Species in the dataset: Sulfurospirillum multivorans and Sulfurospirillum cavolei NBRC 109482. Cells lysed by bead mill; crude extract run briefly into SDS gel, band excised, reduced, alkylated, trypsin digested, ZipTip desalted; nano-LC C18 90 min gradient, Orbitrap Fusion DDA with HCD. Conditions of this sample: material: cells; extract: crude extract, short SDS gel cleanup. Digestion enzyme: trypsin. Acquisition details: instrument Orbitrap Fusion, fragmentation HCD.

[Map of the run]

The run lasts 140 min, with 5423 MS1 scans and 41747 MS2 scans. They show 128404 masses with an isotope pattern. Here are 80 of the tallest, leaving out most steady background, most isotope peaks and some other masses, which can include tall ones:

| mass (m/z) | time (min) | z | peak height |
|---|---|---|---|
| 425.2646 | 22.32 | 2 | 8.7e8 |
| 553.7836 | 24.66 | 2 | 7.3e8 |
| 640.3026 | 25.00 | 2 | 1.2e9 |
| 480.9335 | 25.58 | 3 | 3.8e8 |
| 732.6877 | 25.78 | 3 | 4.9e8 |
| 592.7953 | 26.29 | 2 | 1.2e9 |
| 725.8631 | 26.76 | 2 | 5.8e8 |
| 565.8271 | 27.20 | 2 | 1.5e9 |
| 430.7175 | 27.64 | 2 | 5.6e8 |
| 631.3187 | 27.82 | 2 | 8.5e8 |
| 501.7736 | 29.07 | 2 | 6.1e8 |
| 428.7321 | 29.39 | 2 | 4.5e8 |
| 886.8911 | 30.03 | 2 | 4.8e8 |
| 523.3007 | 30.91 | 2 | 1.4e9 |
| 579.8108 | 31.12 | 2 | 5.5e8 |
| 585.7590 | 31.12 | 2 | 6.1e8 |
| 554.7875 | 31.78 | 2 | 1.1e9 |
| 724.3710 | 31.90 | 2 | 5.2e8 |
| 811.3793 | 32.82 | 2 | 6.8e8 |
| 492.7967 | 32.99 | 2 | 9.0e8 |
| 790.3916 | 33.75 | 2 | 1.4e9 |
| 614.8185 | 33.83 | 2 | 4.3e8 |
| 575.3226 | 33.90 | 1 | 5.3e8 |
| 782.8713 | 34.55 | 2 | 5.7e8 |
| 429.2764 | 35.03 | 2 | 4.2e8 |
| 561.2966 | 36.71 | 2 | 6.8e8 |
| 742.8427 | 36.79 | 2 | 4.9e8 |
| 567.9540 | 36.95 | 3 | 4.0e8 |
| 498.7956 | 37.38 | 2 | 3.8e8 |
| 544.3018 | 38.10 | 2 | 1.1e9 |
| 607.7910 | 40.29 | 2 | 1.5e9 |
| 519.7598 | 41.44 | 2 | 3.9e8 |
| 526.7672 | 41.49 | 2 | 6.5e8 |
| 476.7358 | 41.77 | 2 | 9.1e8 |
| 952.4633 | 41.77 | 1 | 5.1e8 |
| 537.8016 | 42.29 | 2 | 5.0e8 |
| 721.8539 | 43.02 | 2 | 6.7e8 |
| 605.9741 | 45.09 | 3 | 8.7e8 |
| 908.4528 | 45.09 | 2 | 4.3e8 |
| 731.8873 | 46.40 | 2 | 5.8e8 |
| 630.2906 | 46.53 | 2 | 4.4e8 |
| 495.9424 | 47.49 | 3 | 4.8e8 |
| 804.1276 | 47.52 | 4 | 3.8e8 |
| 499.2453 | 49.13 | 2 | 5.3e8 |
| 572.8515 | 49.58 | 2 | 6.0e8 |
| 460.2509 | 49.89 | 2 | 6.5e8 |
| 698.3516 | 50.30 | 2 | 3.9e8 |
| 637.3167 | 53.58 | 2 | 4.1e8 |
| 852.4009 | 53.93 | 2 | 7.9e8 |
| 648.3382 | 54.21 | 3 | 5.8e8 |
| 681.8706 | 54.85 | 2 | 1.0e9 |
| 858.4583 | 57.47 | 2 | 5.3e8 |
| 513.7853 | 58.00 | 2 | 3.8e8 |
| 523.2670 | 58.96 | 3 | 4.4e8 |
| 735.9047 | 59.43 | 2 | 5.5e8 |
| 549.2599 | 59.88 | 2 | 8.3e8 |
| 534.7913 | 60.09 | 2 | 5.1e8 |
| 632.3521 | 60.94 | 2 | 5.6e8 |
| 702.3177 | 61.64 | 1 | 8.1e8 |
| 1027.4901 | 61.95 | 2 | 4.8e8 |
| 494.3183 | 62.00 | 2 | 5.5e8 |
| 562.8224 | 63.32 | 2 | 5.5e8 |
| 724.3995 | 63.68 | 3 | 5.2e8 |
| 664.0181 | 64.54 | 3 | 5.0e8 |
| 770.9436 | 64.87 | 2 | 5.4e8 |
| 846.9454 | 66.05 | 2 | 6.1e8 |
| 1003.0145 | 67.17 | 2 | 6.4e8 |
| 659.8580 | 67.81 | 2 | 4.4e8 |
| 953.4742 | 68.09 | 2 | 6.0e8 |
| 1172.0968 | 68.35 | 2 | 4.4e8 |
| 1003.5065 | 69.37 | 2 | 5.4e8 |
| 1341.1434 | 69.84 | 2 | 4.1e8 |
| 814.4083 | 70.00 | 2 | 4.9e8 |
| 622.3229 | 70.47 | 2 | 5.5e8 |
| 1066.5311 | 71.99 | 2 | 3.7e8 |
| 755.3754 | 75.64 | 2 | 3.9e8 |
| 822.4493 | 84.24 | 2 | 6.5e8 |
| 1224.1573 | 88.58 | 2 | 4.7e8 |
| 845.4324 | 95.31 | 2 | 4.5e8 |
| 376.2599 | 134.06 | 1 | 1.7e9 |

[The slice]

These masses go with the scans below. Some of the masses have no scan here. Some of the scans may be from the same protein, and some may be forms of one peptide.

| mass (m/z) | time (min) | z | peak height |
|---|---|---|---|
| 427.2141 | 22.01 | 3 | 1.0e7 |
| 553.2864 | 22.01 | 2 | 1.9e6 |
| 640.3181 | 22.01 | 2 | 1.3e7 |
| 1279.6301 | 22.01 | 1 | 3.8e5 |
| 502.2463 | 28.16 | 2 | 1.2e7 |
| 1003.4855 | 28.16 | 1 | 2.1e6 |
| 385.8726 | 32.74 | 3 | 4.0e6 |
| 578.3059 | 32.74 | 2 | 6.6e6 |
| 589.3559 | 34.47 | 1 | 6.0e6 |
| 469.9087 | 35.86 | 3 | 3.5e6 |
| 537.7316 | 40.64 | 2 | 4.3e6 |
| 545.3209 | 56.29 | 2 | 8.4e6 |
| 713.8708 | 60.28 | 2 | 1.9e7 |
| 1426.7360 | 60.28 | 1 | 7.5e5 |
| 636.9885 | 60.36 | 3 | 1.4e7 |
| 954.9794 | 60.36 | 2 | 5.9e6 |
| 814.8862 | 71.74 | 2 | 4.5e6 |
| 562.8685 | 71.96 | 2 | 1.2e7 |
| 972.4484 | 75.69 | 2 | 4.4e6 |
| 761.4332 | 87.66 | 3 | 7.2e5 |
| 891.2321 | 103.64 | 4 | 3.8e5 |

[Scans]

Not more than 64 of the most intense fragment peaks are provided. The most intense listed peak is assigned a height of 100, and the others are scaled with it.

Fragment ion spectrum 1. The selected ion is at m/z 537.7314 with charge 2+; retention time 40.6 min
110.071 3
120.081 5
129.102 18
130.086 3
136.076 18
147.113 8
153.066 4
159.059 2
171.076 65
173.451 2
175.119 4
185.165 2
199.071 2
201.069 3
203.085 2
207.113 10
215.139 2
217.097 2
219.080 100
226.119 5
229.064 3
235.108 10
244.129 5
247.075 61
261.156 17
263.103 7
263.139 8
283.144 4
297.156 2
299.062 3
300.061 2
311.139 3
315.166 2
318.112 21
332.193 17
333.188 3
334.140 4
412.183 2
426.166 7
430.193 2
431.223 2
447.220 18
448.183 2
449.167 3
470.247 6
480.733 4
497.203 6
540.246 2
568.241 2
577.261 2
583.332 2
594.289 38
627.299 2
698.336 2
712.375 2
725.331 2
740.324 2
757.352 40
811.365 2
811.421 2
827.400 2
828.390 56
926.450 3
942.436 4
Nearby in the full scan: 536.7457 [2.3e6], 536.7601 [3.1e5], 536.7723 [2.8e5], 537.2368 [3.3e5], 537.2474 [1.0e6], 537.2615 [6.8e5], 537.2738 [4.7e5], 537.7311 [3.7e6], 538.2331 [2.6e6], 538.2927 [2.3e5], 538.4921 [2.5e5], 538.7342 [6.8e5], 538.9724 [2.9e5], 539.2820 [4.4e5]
Fragment annotation: 147.113 y1 +K, 261.156 y2 +N, 332.193 y3 +A, 447.220 y4 +D, 594.289 y5 +F, 757.352 y6 +Y, 828.390 y7 +A, 247.075 b2 +DM, 318.112 b3 +A, 129.102 y1-H2O, 130.086 y1-NH3, 244.129 y2-NH3, 315.166 y3-NH3, 430.193 y4-NH3, 577.261 y5-NH3, 740.324 y6-NH3, 811.365 y7-NH3, 229.064 b2-H2O, 219.080 a2, 203.085 int. MA, 207.113 int. AY-CO, 235.108 int. AY, 263.103 int. FD, 283.144 int. YF-CO, 311.139 int. YF, 334.140 int. FDA, 426.166 int. YFD, 448.183 int. FDAN, 497.203 int. AYFD, 120.081 immonium F, 136.076 immonium Y
Match: DMAYFDANK
Match confidence: almost certain, 99%

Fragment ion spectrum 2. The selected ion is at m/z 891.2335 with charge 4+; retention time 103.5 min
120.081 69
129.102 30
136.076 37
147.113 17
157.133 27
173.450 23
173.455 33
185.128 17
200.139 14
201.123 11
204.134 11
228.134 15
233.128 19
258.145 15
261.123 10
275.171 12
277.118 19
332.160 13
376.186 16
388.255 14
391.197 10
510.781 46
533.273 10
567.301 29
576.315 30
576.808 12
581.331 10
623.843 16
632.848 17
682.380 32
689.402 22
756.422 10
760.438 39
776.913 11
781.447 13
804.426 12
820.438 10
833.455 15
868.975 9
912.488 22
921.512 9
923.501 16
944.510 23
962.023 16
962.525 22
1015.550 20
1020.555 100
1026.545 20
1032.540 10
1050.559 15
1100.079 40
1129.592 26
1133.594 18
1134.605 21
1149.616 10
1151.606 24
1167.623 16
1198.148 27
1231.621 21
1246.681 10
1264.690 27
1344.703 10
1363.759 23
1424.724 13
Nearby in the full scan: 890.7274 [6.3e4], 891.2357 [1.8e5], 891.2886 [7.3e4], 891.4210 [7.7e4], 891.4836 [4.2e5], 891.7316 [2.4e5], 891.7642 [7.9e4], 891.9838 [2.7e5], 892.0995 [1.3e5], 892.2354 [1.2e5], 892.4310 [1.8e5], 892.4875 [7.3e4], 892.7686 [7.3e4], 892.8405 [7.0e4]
Fragment annotation: 147.113 y1 +K, 275.171 y2 +Q, 388.255 y3 +L, 576.315 y5 +GM, 689.402 y6 +L, 760.438 y7 +A, 923.501 y8 +Y, 1020.555 y9 +P, 510.781 y9^2, 1167.623 y10 +F, 1424.724 y12 +EQ, 776.913 y13^2 +K, 833.455 y14^2 +L, 868.975 y15^2 +A, 912.488 y16^2 +S, 962.023 y17^2 +V, 1026.545 y18^2 +E, 1100.079 y19^2 +F, 1149.616 y20^2 +V, 185.128 b2 +AI, 921.512 b10, 1050.559 b11 +E, 1151.606 b12 +T, 1264.690 b13 +L, 632.848 b13^2, 1363.759 b14 +V, 682.380 b14^2, 820.438 b16^2 +FE, 756.422 b22^3, 1198.148 b23^2 +Q, 129.102 y1-H2O, 258.145 y2-NH3, 1032.540 b11-H2O, 1133.594 b12-H2O, 567.301 b12-H2O^2, 1246.681 b13-H2O, 623.843 b13-H2O^2, 157.133 a2, 201.123 int. IS, 233.128 int. PY-CO, 261.123 int. PY, 277.118 int. FE, 332.160 int. PYA, 376.186 int. VFE, 533.273 int. KEQF, 120.081 immonium F, 136.076 immonium Y, 962.525 y17^2 isotope, 1134.605 b12-H2O isotope
Match: AISLGAHTGIETLVFEVSALKEQFPYALGMLQK
Match confidence: almost certain, 99%

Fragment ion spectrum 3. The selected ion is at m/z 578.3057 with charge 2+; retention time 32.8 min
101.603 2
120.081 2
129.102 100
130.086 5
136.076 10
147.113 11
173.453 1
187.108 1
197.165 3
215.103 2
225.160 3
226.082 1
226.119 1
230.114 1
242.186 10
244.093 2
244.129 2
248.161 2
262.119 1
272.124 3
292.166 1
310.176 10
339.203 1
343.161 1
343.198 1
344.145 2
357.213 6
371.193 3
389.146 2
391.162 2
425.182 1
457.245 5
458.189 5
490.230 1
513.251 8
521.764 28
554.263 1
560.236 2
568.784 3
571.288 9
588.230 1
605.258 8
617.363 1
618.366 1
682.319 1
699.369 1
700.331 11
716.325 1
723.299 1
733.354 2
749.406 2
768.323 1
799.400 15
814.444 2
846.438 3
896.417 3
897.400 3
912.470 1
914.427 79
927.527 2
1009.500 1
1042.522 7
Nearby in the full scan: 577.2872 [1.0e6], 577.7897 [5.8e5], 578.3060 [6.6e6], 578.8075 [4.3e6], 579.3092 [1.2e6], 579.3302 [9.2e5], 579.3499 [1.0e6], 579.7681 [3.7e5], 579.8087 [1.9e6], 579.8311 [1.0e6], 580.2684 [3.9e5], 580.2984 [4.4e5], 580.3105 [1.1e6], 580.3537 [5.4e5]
Fragment annotation: 147.113 y1 +K, 310.176 y2 +Y, 457.245 y3 +F, 571.288 y4 +N, 700.331 y5 +E, 799.400 y6 +V, 914.427 y7 +D, 1042.522 y8 +K, 521.764 y8^2, 242.186 b2 +LK, 357.213 b3 +D, 699.369 b6 +VEN, 846.438 b7 +F, 1009.500 b8 +Y, 129.102 y1-H2O, 130.086 y1-NH3, 292.166 y2-H2O, 554.263 y4-NH3, 682.319 y5-H2O, 896.417 y7-H2O, 897.400 y7-NH3, 513.251 y8-NH3^2, 225.160 b2-NH3, 339.203 b3-H2O, 187.108 int. DV-CO, 215.103 int. DV, 226.082 int. EN-H2O, 244.093 int. EN, 244.129 int. KD, 262.119 int. NF, 343.161 int. VEN, 343.198 int. KDV, 344.145 int. DVE, 391.162 int. ENF, 425.182 int. NFY, 458.189 int. DVEN, 490.230 int. VENF, 120.081 immonium F, 136.076 immonium Y
Match: LKDVENFYK
Match confidence: almost certain, 99%

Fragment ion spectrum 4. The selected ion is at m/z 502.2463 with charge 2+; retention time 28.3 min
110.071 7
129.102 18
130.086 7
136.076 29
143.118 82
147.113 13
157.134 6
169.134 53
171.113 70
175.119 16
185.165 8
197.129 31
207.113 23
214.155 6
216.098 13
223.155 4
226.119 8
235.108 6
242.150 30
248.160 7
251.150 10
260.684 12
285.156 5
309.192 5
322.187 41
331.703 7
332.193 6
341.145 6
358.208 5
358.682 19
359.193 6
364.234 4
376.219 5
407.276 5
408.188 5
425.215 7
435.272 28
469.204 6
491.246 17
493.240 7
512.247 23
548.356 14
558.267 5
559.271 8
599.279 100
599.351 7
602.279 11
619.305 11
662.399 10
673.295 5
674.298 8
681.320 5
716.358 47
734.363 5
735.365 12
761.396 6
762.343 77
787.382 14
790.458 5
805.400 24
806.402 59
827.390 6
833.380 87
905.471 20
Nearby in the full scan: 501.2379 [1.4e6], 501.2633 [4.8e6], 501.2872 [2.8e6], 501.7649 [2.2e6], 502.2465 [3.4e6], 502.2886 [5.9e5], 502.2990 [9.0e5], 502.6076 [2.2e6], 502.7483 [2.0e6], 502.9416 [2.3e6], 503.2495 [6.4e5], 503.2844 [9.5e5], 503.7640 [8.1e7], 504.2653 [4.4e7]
Fragment annotation: 175.119 y1 +R, 425.215 y3 +YS, 512.247 y4 +S, 599.279 y5 +S, 762.343 y6 +Y, 833.380 y7 +A, 171.113 b2 +GL, 242.150 b3 +A, 408.188 y3-NH3, 143.118 a2, 214.155 a3, 493.240 precursor-H2O^2, 207.113 int. AY-CO, 235.108 int. AY, 136.076 immonium Y
Match: GLAYSSYSR
Match confidence: almost certain, 99%
Likely co-fragmented peptide: ALHIINQPQDQTK/3 at m/z 502.61, with 147.113 y1, 248.160 y2, 322.187 b3, 376.219 y3, 435.272 b4, 491.246 y4, 548.356 b5, 619.305 y5, 662.399 b6, 716.358 y6, 790.458 b7

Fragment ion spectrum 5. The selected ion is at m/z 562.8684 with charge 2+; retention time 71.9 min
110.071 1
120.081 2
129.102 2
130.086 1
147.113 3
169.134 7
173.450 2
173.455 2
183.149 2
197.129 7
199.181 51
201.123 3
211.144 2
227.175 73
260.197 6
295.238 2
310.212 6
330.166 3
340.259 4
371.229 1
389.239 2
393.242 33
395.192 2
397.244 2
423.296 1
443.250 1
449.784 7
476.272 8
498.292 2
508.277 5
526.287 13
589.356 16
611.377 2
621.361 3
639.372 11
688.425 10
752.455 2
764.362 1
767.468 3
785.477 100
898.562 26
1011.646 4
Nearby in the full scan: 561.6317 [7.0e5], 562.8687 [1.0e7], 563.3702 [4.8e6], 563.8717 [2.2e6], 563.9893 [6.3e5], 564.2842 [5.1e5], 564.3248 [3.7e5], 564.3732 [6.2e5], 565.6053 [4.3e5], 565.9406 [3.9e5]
Fragment annotation: 147.113 y1 +K, 260.197 y2 +I, 389.239 y3 +E, 476.272 y4 +S, 589.356 y5 +L, 688.425 y6 +V, 785.477 y7 +P, 393.242 y7^2, 898.562 y8 +L, 449.784 y8^2, 1011.646 y9 +L, 227.175 b2 +LL, 340.259 b3 +L, 129.102 y1-H2O, 130.086 y1-NH3, 371.229 y3-H2O, 767.468 y7-H2O, 199.181 a2, 169.134 int. PV-CO, 183.149 int. LP-CO, 197.129 int. PV, 201.123 int. LS, 211.144 int. LP, 310.212 int. LPV, 330.166 int. LSE, 397.244 int. PVLS, 423.296 int. LLPV, 443.250 int. LSEI, 526.287 int. PVLSE, 639.372 int. PVLSEI
Match: LLLPVLSEIK
Match confidence: almost certain, 99%

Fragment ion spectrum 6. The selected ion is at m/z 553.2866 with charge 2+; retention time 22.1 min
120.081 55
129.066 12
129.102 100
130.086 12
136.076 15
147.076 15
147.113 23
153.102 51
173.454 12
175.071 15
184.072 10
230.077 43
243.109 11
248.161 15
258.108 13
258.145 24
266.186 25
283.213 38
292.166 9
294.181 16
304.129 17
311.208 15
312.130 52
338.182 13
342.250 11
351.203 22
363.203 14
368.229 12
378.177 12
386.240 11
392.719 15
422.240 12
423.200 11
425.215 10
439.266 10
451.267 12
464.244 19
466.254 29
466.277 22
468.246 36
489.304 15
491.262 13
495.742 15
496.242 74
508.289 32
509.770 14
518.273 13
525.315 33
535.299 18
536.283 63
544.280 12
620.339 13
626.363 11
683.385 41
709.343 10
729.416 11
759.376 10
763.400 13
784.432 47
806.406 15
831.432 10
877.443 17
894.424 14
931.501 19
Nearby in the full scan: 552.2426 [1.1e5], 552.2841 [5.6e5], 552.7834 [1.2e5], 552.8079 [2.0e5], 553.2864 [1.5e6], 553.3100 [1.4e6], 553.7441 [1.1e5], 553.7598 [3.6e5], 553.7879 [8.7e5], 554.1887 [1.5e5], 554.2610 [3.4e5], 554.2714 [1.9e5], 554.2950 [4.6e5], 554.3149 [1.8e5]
Fragment annotation: 147.113 y1 +K, 248.161 y2 +T, 489.304 y4 +LQ, 626.363 y5 +H, 683.385 y6 +G, 784.432 y7 +T, 392.719 y7^2, 931.501 y8 +F, 466.254 y8^2, 509.770 y9^2 +S, 175.071 b2 +SS, 129.102 y1-H2O, 130.086 y1-NH3, 304.129 b3-H2O, 147.076 a2, 544.280 precursor-H2O^2, 120.081 immonium F
Match: SSFTGHLQTK
Match confidence: almost certain, 99%

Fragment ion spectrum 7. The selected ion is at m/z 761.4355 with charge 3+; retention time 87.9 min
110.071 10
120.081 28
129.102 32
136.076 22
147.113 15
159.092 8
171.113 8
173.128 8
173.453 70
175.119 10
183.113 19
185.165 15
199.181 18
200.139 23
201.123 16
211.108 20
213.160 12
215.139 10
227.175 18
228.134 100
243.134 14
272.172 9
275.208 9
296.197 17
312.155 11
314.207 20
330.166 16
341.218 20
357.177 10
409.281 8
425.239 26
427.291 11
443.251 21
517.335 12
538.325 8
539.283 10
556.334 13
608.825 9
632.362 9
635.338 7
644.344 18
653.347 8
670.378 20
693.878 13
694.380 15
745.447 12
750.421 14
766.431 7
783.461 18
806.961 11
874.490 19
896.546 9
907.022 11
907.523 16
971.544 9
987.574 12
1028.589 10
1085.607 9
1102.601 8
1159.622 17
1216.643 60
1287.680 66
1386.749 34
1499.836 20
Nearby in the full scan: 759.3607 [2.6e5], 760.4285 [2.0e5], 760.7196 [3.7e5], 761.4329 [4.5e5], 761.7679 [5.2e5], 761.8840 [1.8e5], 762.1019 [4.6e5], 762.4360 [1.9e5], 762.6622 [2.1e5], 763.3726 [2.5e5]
Fragment annotation: 147.113 y1 +K, 275.208 y2 +K, 517.335 y4 +EL, 632.362 y5 +D, 745.447 y6 +L, 874.490 y7 +E, 987.574 y8 +I, 1102.601 y9 +D, 1159.622 y10 +G, 1216.643 y11 +G, 608.825 y11^2, 1287.680 y12 +A, 644.344 y12^2, 1386.749 y13 +V, 693.878 y13^2, 1499.836 y14 +I, 750.421 y14^2, 806.961 y15^2 +I, 907.022 y17^2 +SL, 971.544 y18^2 +E, 228.134 b2 +IN, 341.218 b3 +L, 670.378 b6 +ESL, 783.461 b7 +I, 896.546 b8 +I, 129.102 y1-H2O, 635.338 y12-H2O^2, 211.108 b2-NH3, 539.283 b5-H2O, 653.347 b6-NH3, 766.431 b7-NH3, 200.139 a2, 171.113 int. VA, 173.128 int. SL-CO, 183.113 int. SL-H2O, 185.165 int. IV-CO, 199.181 int. LI-CO, 201.123 int. SL, 213.160 int. IV, 215.139 int. LE-CO, 227.175 int. LI, 243.134 int. LE, 296.197 int. SLI-H2O, 312.155 int. LES-H2O, 314.207 int. SLI, 330.166 int. LES, 357.177 int. NLE, 427.291 int. SLII, 443.251 int. LESL, 694.380 y13^2 isotope, 907.523 y17^2 isotope
Match: INLESLIIVAGGDIELDELKK
Match confidence: almost certain, 99%

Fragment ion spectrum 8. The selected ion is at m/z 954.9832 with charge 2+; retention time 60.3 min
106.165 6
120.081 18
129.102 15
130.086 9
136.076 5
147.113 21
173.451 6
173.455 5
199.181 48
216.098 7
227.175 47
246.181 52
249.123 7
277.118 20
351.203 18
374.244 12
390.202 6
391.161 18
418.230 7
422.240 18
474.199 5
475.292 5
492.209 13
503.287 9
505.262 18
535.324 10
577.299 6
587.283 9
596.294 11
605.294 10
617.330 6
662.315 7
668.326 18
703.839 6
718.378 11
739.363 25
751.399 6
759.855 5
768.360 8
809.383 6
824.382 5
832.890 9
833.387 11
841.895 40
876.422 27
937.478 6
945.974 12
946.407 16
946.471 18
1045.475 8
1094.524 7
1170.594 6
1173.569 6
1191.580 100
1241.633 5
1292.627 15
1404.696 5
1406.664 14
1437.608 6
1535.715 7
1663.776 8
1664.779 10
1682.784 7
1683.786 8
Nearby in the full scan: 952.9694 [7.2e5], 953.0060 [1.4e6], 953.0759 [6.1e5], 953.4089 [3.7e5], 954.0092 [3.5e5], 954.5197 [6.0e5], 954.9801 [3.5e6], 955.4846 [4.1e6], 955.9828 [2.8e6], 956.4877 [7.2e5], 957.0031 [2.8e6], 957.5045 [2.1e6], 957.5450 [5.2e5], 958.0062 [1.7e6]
Fragment annotation: 147.113 y1 +K, 246.181 y2 +V, 418.230 y4 +GD, 505.262 y5 +S, 668.326 y6 +Y, 739.363 y7 +A, 876.422 y8 +H, 1094.524 y10 +FA, 1191.580 y11 +P, 596.294 y11^2, 1292.627 y12 +T, 1406.664 y13 +N, 703.839 y13^2, 1535.715 y14 +E, 768.360 y14^2, 1682.784 y15 +F, 841.895 y15^2, 227.175 b2 +LI, 374.244 b3 +F, 503.287 b4 +E, 617.330 b5 +N, 718.378 b6 +T, 1170.594 b10, 1241.633 b11 +A, 1404.696 b12 +Y, 1663.776 b15 +SGD, 129.102 y1-H2O, 130.086 y1-NH3, 1173.569 y11-H2O, 587.283 y11-H2O^2, 759.855 y14-NH3^2, 1664.779 y15-H2O, 832.890 y15-H2O^2, 833.387 y15-NH3^2, 199.181 a2, 475.292 a4, 945.974 precursor-H2O^2, 946.471 precursor-NH3^2, 216.098 int. NT, 249.123 int. FE-CO, 277.118 int. FE, 390.202 int. IFE, 391.161 int. FEN, 492.209 int. FENT, 120.081 immonium F, 136.076 immonium Y, 1683.786 y15 isotope
Match: LIFENTPFAHAYSGDVK
Match confidence: almost certain, 99%

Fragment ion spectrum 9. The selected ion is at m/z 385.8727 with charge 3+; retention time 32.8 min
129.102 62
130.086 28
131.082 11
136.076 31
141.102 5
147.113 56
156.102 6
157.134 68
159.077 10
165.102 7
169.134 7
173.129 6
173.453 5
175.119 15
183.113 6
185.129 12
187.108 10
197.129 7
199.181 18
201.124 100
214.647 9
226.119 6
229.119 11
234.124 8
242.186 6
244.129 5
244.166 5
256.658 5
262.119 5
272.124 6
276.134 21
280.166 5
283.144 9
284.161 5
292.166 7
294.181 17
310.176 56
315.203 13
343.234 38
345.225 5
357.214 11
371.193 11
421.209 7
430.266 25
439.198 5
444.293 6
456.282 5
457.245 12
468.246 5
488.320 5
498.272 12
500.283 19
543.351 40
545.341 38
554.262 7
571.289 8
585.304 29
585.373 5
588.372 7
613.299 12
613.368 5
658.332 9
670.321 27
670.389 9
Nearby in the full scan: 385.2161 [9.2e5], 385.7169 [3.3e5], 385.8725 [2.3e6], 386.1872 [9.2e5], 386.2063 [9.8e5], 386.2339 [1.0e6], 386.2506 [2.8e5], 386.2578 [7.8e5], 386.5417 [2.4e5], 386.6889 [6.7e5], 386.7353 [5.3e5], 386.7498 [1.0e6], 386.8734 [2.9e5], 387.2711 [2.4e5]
Same neutral mass as scan 3, at another charge and at about the same time. The peaks in common include that scan's b2, b3, y1, y2, y3 and y4.
Fragment annotation: 147.113 y1 +K, 310.176 y2 +Y, 457.245 y3 +F, 571.289 y4 +N, 242.186 b2 +LK, 357.214 b3 +D, 456.282 b4 +V, 129.102 y1-H2O, 130.086 y1-NH3, 292.166 y2-H2O, 554.262 y4-NH3, 284.161 b5-H2O^2, 136.076 immonium Y
Match: LKDVENFYK
Match confidence: almost certain, 99%

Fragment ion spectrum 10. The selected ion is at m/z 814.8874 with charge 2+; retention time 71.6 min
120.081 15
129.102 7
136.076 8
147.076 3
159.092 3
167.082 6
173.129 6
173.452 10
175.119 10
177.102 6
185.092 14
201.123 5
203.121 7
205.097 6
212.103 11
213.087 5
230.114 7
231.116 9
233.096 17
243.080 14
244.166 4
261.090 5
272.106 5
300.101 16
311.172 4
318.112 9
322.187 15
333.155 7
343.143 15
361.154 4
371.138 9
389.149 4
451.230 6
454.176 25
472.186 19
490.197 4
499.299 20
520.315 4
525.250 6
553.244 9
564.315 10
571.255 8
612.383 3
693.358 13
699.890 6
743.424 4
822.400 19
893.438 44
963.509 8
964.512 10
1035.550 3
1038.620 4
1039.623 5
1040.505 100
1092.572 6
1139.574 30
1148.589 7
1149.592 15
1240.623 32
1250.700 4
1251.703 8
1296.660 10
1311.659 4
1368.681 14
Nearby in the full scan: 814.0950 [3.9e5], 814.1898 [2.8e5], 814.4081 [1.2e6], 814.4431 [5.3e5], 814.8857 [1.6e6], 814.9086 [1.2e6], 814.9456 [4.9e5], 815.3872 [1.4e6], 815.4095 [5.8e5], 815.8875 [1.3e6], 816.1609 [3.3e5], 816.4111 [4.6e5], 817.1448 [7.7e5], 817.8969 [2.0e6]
Fragment annotation: 175.119 y1 +R, 322.187 y2 +F, 451.230 y3 +E, 564.315 y4 +L, 693.358 y5 +E, 822.400 y6 +E, 893.438 y7 +A, 1040.505 y8 +F, 1139.574 y9 +V, 1240.623 y10 +T, 1311.659 y11 +A, 1368.681 y12 +G, 261.090 b2 +EM, 318.112 b3 +G, 389.149 b4 +A, 490.197 b5 +T, 243.080 b2-H2O, 300.101 b3-H2O, 371.138 b4-H2O, 472.186 b5-H2O, 571.255 b6-H2O, 233.096 a2, 361.154 a4, 173.129 int. TV-CO, 201.123 int. TV, 212.103 int. GAT-H2O, 230.114 int. GAT, 120.081 immonium F
Match: EMGATVFAEELEFR
Match confidence: almost certain, 99%
Likely co-fragmented peptide: GFQFGGAGYMIPNIR/2 at m/z 814.41, with 205.097 b2, 333.155 b3, 499.299 y4, 612.383 y5, 743.424 y6, 963.509 y8, 1148.589 y11

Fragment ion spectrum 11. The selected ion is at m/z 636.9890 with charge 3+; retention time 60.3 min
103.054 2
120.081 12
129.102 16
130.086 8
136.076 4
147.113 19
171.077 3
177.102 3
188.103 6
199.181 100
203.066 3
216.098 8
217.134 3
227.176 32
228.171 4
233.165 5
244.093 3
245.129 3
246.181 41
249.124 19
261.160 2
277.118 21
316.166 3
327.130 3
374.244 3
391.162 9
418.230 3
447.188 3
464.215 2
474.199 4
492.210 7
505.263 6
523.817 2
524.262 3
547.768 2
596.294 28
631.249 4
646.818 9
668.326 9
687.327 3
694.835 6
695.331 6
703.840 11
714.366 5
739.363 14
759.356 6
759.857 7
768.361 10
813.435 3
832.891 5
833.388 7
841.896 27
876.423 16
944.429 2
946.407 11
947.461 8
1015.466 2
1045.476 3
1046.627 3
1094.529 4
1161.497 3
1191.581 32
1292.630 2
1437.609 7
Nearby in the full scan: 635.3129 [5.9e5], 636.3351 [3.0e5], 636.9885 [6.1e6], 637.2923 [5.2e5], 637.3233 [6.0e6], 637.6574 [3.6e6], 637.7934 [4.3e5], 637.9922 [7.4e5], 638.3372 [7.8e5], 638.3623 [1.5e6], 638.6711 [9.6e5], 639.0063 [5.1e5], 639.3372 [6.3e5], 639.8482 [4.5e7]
The same neutral mass as scan 8, at another charge and at about the same time. Shared peaks include that scan's y8, y10, y11, y11^2, y12, y13^2, y14^2 and y15^2.
Fragment annotation: 147.113 y1 +K, 246.181 y2 +V, 418.230 y4 +GD, 505.263 y5 +S, 668.326 y6 +Y, 739.363 y7 +A, 876.423 y8 +H, 947.461 y9 +A, 1094.529 y10 +F, 547.768 y10^2, 1191.581 y11 +P, 596.294 y11^2, 1292.630 y12 +T, 646.818 y12^2, 703.840 y13^2 +N, 768.361 y14^2 +E, 841.896 y15^2 +F, 227.176 b2 +LI, 374.244 b3 +F, 129.102 y1-H2O, 130.086 y1-NH3, 228.171 y2-H2O, 694.835 y13-H2O^2, 695.331 y13-NH3^2, 759.356 y14-H2O^2, 832.891 y15-H2O^2, 833.388 y15-NH3^2, 199.181 a2, 188.103 int. NT-CO, 216.098 int. NT, 217.134 int. PF-CO, 233.165 int. IF-CO, 244.093 int. EN, 245.129 int. PF, 249.124 int. FE-CO, 261.160 int. IF, 277.118 int. FE, 316.166 int. PFA, 391.162 int. FEN, 492.210 int. FENT, 524.262 int. PFAHA, 687.327 int. PFAHAY, 120.081 immonium F, 136.076 immonium Y, 759.857 y14-H2O^2 isotope
Match: LIFENTPFAHAYSGDVK
Match confidence: almost certain, 99%

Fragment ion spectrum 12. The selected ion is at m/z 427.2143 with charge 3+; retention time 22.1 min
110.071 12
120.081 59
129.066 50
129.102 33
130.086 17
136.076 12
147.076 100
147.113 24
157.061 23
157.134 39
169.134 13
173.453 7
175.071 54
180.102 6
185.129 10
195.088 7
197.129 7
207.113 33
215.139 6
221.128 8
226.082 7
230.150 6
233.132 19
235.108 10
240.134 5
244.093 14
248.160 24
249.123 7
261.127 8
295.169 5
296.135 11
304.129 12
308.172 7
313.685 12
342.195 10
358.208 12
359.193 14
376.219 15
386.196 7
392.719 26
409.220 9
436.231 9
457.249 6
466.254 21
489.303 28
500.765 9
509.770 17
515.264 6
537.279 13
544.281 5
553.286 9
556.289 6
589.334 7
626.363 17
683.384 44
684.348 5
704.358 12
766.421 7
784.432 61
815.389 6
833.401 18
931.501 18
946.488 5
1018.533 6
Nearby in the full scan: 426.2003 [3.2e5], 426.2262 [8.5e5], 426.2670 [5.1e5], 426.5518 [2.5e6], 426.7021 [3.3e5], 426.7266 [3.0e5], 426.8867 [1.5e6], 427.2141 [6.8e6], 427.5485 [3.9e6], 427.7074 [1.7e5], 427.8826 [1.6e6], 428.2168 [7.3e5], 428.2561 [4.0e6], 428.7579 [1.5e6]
Relative to scan 6, this peptide measures about 174.06 Da heavier. The two peak together, so the shorter may have broken off the longer in the ion source. Shared peaks include scan 6's y4, y5, y6, y7, y7^2, y8, y8^2 and y9^2.
Fragment annotation: 147.113 y1 +K, 248.160 y2 +T, 376.219 y3 +Q, 489.303 y4 +L, 626.363 y5 +H, 313.685 y5^2, 683.384 y6 +G, 342.195 y6^2, 784.432 y7 +T, 392.719 y7^2, 931.501 y8 +F, 466.254 y8^2, 1018.533 y9 +S, 509.770 y9^2, 553.286 y10^2 +S, 175.071 b2 +SS, 129.102 y1-H2O, 130.086 y1-NH3, 230.150 y2-H2O, 358.208 y3-H2O, 359.193 y3-NH3, 180.102 y3-NH3^2, 766.421 y7-H2O, 457.249 y8-H2O^2, 500.765 y9-H2O^2, 544.281 y10-H2O^2, 157.061 b2-H2O, 244.093 b3-H2O, 147.076 a2, 195.088 int. GH, 207.113 int. SF-CO, 221.128 int. FT-CO, 235.108 int. SF, 249.123 int. FT, 296.135 int. TGH, 308.172 int. GHL, 409.220 int. TGHL, 436.231 int. GHLQ, 110.071 immonium H, 120.081 immonium F
Match: SSSSFTGHLQTK
Match confidence: almost certain, 99%
Likely co-fragmented peptide: ALM[Oxidation]IEDGEQKK/3 at m/z 426.55, with 185.129 b2, 589.334 y5, 704.358 y6, 833.401 y7, 946.488 y8

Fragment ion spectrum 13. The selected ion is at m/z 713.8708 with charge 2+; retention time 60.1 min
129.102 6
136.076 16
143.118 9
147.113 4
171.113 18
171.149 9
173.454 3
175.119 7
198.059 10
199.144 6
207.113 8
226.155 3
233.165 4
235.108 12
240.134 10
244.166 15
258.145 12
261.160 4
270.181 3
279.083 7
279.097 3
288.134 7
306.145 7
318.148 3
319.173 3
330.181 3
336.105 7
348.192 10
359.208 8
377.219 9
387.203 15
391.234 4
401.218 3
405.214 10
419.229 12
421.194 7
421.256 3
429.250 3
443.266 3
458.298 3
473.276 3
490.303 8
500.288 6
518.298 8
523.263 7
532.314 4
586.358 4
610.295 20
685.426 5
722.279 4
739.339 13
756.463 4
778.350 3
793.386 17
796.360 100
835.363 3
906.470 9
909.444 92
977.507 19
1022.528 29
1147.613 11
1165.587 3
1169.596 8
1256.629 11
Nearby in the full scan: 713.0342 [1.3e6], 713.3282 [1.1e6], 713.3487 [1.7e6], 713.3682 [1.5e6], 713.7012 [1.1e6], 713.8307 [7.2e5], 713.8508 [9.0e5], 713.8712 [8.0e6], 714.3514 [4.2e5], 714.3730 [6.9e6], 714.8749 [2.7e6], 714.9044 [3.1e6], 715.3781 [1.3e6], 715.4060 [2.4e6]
Fragment annotation: 175.119 y1 +R, 319.173 y3 +GS, 523.263 y5 +GF, 610.295 y6 +S, 739.339 y7 +E, 796.360 y8 +G, 909.444 y9 +L, 1022.528 y10 +I, 1169.596 y11 +F, 1256.629 y12 +S, 171.113 b2 +VA, 258.145 b3 +S, 405.214 b4 +F, 518.298 b5 +I, 1165.587 b12, 778.350 y8-H2O, 240.134 b3-H2O, 387.203 b4-H2O, 500.288 b5-H2O, 143.118 a2, 377.219 a4, 490.303 a5, 207.113 int. SF-CO, 233.165 int. FI-CO, 235.108 int. SF, 261.160 int. FI, 288.134 int. ASF-H2O, 306.145 int. ASF, 330.181 int. SFI-H2O, 348.192 int. SFI, 419.229 int. ASFI
Match: VASFILGESGFGSR
Match confidence: almost certain, 99%
Likely co-fragmented peptide: VVAADAYGIYDDQAVQTLPK/3 at m/z 713.03, with 147.113 y1, 199.144 b2, 244.166 y2, 270.181 b3, 458.298 y4, 586.358 y5, 685.426 y6, 756.463 y7

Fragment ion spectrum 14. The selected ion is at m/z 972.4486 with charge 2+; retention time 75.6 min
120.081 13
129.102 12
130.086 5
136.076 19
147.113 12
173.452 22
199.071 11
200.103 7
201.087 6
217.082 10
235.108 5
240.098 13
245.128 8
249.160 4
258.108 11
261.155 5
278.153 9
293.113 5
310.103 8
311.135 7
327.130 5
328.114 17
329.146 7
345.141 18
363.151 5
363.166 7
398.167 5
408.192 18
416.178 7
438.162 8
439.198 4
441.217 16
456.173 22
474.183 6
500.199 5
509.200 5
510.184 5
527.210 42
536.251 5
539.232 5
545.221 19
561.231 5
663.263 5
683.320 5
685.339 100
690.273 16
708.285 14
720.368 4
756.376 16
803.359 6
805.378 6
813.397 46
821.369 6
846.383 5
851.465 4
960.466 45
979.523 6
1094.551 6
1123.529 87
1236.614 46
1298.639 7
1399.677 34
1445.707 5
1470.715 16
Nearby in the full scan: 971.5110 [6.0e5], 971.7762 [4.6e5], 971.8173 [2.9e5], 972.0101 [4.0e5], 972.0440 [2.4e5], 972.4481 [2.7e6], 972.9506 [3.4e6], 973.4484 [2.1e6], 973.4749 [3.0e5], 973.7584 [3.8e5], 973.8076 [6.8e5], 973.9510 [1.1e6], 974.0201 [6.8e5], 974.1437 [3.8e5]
Fragment annotation: 147.113 y1 +K, 278.153 y2 +M, 441.217 y3 +Y, 685.339 y5 +PF, 756.376 y6 +A, 813.397 y7 +G, 960.466 y8 +F, 1123.529 y9 +Y, 1236.614 y10 +I, 1399.677 y11 +Y, 1470.715 y12 +A, 217.082 b2 +ES, 474.183 b4 +EQ, 545.221 b5 +A, 708.285 b6 +Y, 821.369 b7 +I, 129.102 y1-H2O, 130.086 y1-NH3, 199.071 b2-H2O, 328.114 b3-H2O, 456.173 b4-H2O, 527.210 b5-H2O, 690.273 b6-H2O, 803.359 b7-H2O, 200.103 int. QA, 235.108 int. AY, 240.098 int. EQ-H2O, 245.128 int. PF, 258.108 int. EQ, 311.135 int. EQA-H2O, 327.130 int. SEQ-H2O, 329.146 int. EQA, 345.141 int. SEQ, 363.166 int. QAY, 408.192 int. PFY, 416.178 int. SEQA, 439.198 int. YFGA, 539.232 int. PFYM, 120.081 immonium F, 136.076 immonium Y
Match: ESEQAYIYFGAPFYMK
Match confidence: almost certain, 98%

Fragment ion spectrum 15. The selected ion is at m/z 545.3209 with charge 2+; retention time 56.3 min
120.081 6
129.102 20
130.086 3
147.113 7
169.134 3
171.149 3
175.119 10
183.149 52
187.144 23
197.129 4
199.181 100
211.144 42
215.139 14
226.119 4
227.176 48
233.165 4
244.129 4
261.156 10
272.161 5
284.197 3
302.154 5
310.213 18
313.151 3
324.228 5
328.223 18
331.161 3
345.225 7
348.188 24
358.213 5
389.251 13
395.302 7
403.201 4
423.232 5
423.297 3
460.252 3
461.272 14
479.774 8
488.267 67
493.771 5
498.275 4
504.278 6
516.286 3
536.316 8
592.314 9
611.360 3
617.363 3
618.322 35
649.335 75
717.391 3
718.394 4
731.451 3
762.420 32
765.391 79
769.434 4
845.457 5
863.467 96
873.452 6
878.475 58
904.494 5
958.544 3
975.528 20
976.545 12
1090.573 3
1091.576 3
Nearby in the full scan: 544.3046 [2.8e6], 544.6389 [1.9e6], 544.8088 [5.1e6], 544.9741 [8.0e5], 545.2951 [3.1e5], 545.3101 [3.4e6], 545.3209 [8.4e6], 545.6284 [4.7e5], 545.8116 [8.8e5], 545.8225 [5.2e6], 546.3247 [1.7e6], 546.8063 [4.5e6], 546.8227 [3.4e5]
Fragment annotation: 147.113 y1 +K, 261.156 y2 +N, 348.188 y3 +S, 461.272 y4 +L, 592.314 y5 +M, 649.335 y6 +G, 762.420 y7 +L, 863.467 y8 +T, 976.545 y9 +L, 227.176 b2 +LL, 328.223 b3 +T, 129.102 y1-H2O, 130.086 y1-NH3, 244.129 y2-NH3, 331.161 y3-NH3, 845.457 y8-H2O, 423.232 y8-H2O^2, 958.544 y9-H2O, 479.774 y9-H2O^2, 310.213 b3-H2O, 423.297 b4-H2O, 611.360 b6-H2O, 199.181 a2, 536.316 precursor-H2O^2, 187.144 int. LT-CO, 197.129 int. LT-H2O, 215.139 int. LT, 272.161 int. TLG, 302.154 int. LGM, 403.201 int. TLGM
Match: LLTLGMLSNK
Match confidence: almost certain, 99%
Likely co-fragmented peptide: LPLFNDTLR/2 at m/z 544.81, with 175.119 y1, 211.144 b2, 324.228 b3, 389.251 y3, 504.278 y4, 618.322 y5, 765.391 y6, 878.475 y7, 975.528 y8

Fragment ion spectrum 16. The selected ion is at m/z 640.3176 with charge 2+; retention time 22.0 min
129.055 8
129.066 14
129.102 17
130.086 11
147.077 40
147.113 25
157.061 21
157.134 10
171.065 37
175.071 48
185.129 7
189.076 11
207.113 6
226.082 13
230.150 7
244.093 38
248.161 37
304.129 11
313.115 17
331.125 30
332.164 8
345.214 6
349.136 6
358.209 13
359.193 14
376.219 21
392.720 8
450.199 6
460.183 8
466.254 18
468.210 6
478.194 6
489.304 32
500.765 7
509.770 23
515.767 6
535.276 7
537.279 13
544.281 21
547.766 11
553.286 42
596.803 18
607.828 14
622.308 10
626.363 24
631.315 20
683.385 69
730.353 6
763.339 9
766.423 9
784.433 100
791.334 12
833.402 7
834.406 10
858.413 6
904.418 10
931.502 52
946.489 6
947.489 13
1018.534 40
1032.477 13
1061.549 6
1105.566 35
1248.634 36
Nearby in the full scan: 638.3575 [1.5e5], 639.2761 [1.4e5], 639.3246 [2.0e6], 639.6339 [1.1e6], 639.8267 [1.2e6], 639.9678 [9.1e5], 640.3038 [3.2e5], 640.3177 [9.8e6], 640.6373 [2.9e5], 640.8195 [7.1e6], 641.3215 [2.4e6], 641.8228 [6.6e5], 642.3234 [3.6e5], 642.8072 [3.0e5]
Same neutral mass as scan 12, in a different charge state and at about the same time. Recurring here: scan 12's y6, y7, y7^2, y8, y8^2, y9, y9^2 and y10^2.
Fragment annotation: 147.113 y1 +K, 248.161 y2 +T, 376.219 y3 +Q, 489.304 y4 +L, 626.363 y5 +H, 683.385 y6 +G, 784.433 y7 +T, 392.720 y7^2, 931.502 y8 +F, 466.254 y8^2, 1018.534 y9 +S, 509.770 y9^2, 1105.566 y10 +S, 553.286 y10^2, 596.803 y11^2 +S, 175.071 b2 +SS, 349.136 b4 +SS, 791.334 b8, 904.418 b9 +L, 1032.477 b10 +Q, 129.102 y1-H2O, 130.086 y1-NH3, 230.150 y2-H2O, 358.209 y3-H2O, 359.193 y3-NH3, 766.423 y7-H2O, 500.765 y9-H2O^2, 544.281 y10-H2O^2, 157.061 b2-H2O, 244.093 b3-H2O, 331.125 b4-H2O, 478.194 b5-H2O, 147.077 a2, 763.339 a8, 631.315 precursor-H2O^2
Match: SSSSFTGHLQTK
Match confidence: almost certain, 99%

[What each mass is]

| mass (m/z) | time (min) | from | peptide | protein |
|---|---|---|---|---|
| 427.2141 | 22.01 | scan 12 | SSSSFTGHLQTK | Zinc protease-like protein (A0AA86DXR4) |
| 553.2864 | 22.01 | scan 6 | SSFTGHLQTK | Zinc protease-like protein (A0AA86DXR4) |
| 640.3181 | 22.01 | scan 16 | SSSSFTGHLQTK | Zinc protease-like protein (A0AA86DXR4) |
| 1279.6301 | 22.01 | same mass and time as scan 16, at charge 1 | SSSSFTGHLQTK | Zinc protease-like protein (A0AA86DXR4) |
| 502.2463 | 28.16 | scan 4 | GLAYSSYSR | Zinc protease-like protein (A0AA86DXR4) |
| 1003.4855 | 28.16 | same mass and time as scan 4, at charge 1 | GLAYSSYSR | Zinc protease-like protein (A0AA86DXR4) |
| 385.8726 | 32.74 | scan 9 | LKDVENFYK | Zinc protease-like protein (A0AA86DXR4) |
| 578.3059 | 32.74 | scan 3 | LKDVENFYK | Zinc protease-like protein (A0AA86DXR4) |
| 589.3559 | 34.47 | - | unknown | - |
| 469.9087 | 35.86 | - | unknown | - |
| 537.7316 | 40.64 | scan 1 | DMAYFDANK | Zinc protease-like protein (A0AA86DXR4) |
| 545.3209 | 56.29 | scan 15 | LLTLGMLSNK | Zinc protease-like protein (A0AA86DXR4) |
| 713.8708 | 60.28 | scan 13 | VASFILGESGFGSR | Zinc protease-like protein (A0AA86DXR4) |
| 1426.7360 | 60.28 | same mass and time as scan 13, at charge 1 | VASFILGESGFGSR | Zinc protease-like protein (A0AA86DXR4) |
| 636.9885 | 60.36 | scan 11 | LIFENTPFAHAYSGDVK | Zinc protease-like protein (A0AA86DXR4) |
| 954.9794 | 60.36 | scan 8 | LIFENTPFAHAYSGDVK | Zinc protease-like protein (A0AA86DXR4) |
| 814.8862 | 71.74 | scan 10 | EMGATVFAEELEFR | Zinc protease-like protein (A0AA86DXR4) |
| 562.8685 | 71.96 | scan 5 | LLLPVLSEIK | Zinc protease-like protein (A0AA86DXR4) |
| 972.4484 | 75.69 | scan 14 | ESEQAYIYFGAPFYMK | Zinc protease-like protein (A0AA86DXR4) |
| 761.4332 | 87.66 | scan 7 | INLESLIIVAGGDIELDELKK | Zinc protease-like protein (A0AA86DXR4) |
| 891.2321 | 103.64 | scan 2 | AISLGAHTGIETLVFEVSALKEQFPYALGMLQK | Zinc protease-like protein (A0AA86DXR4) |

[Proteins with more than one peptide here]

- Scans 1, 2, 3, 4, 5, 6, 7, 8, 9, 10, 11, 12, 13, 14, 15 and 16: 13 peptides of Zinc protease-like protein (SMUL_1087, A0AA86DXR4). These scans cover residues 62-108, 125-134, 149-165, 172-180, 183-213, 219-227, 237-252, 263-276, 286-294 and 300-311 of its 416 residues.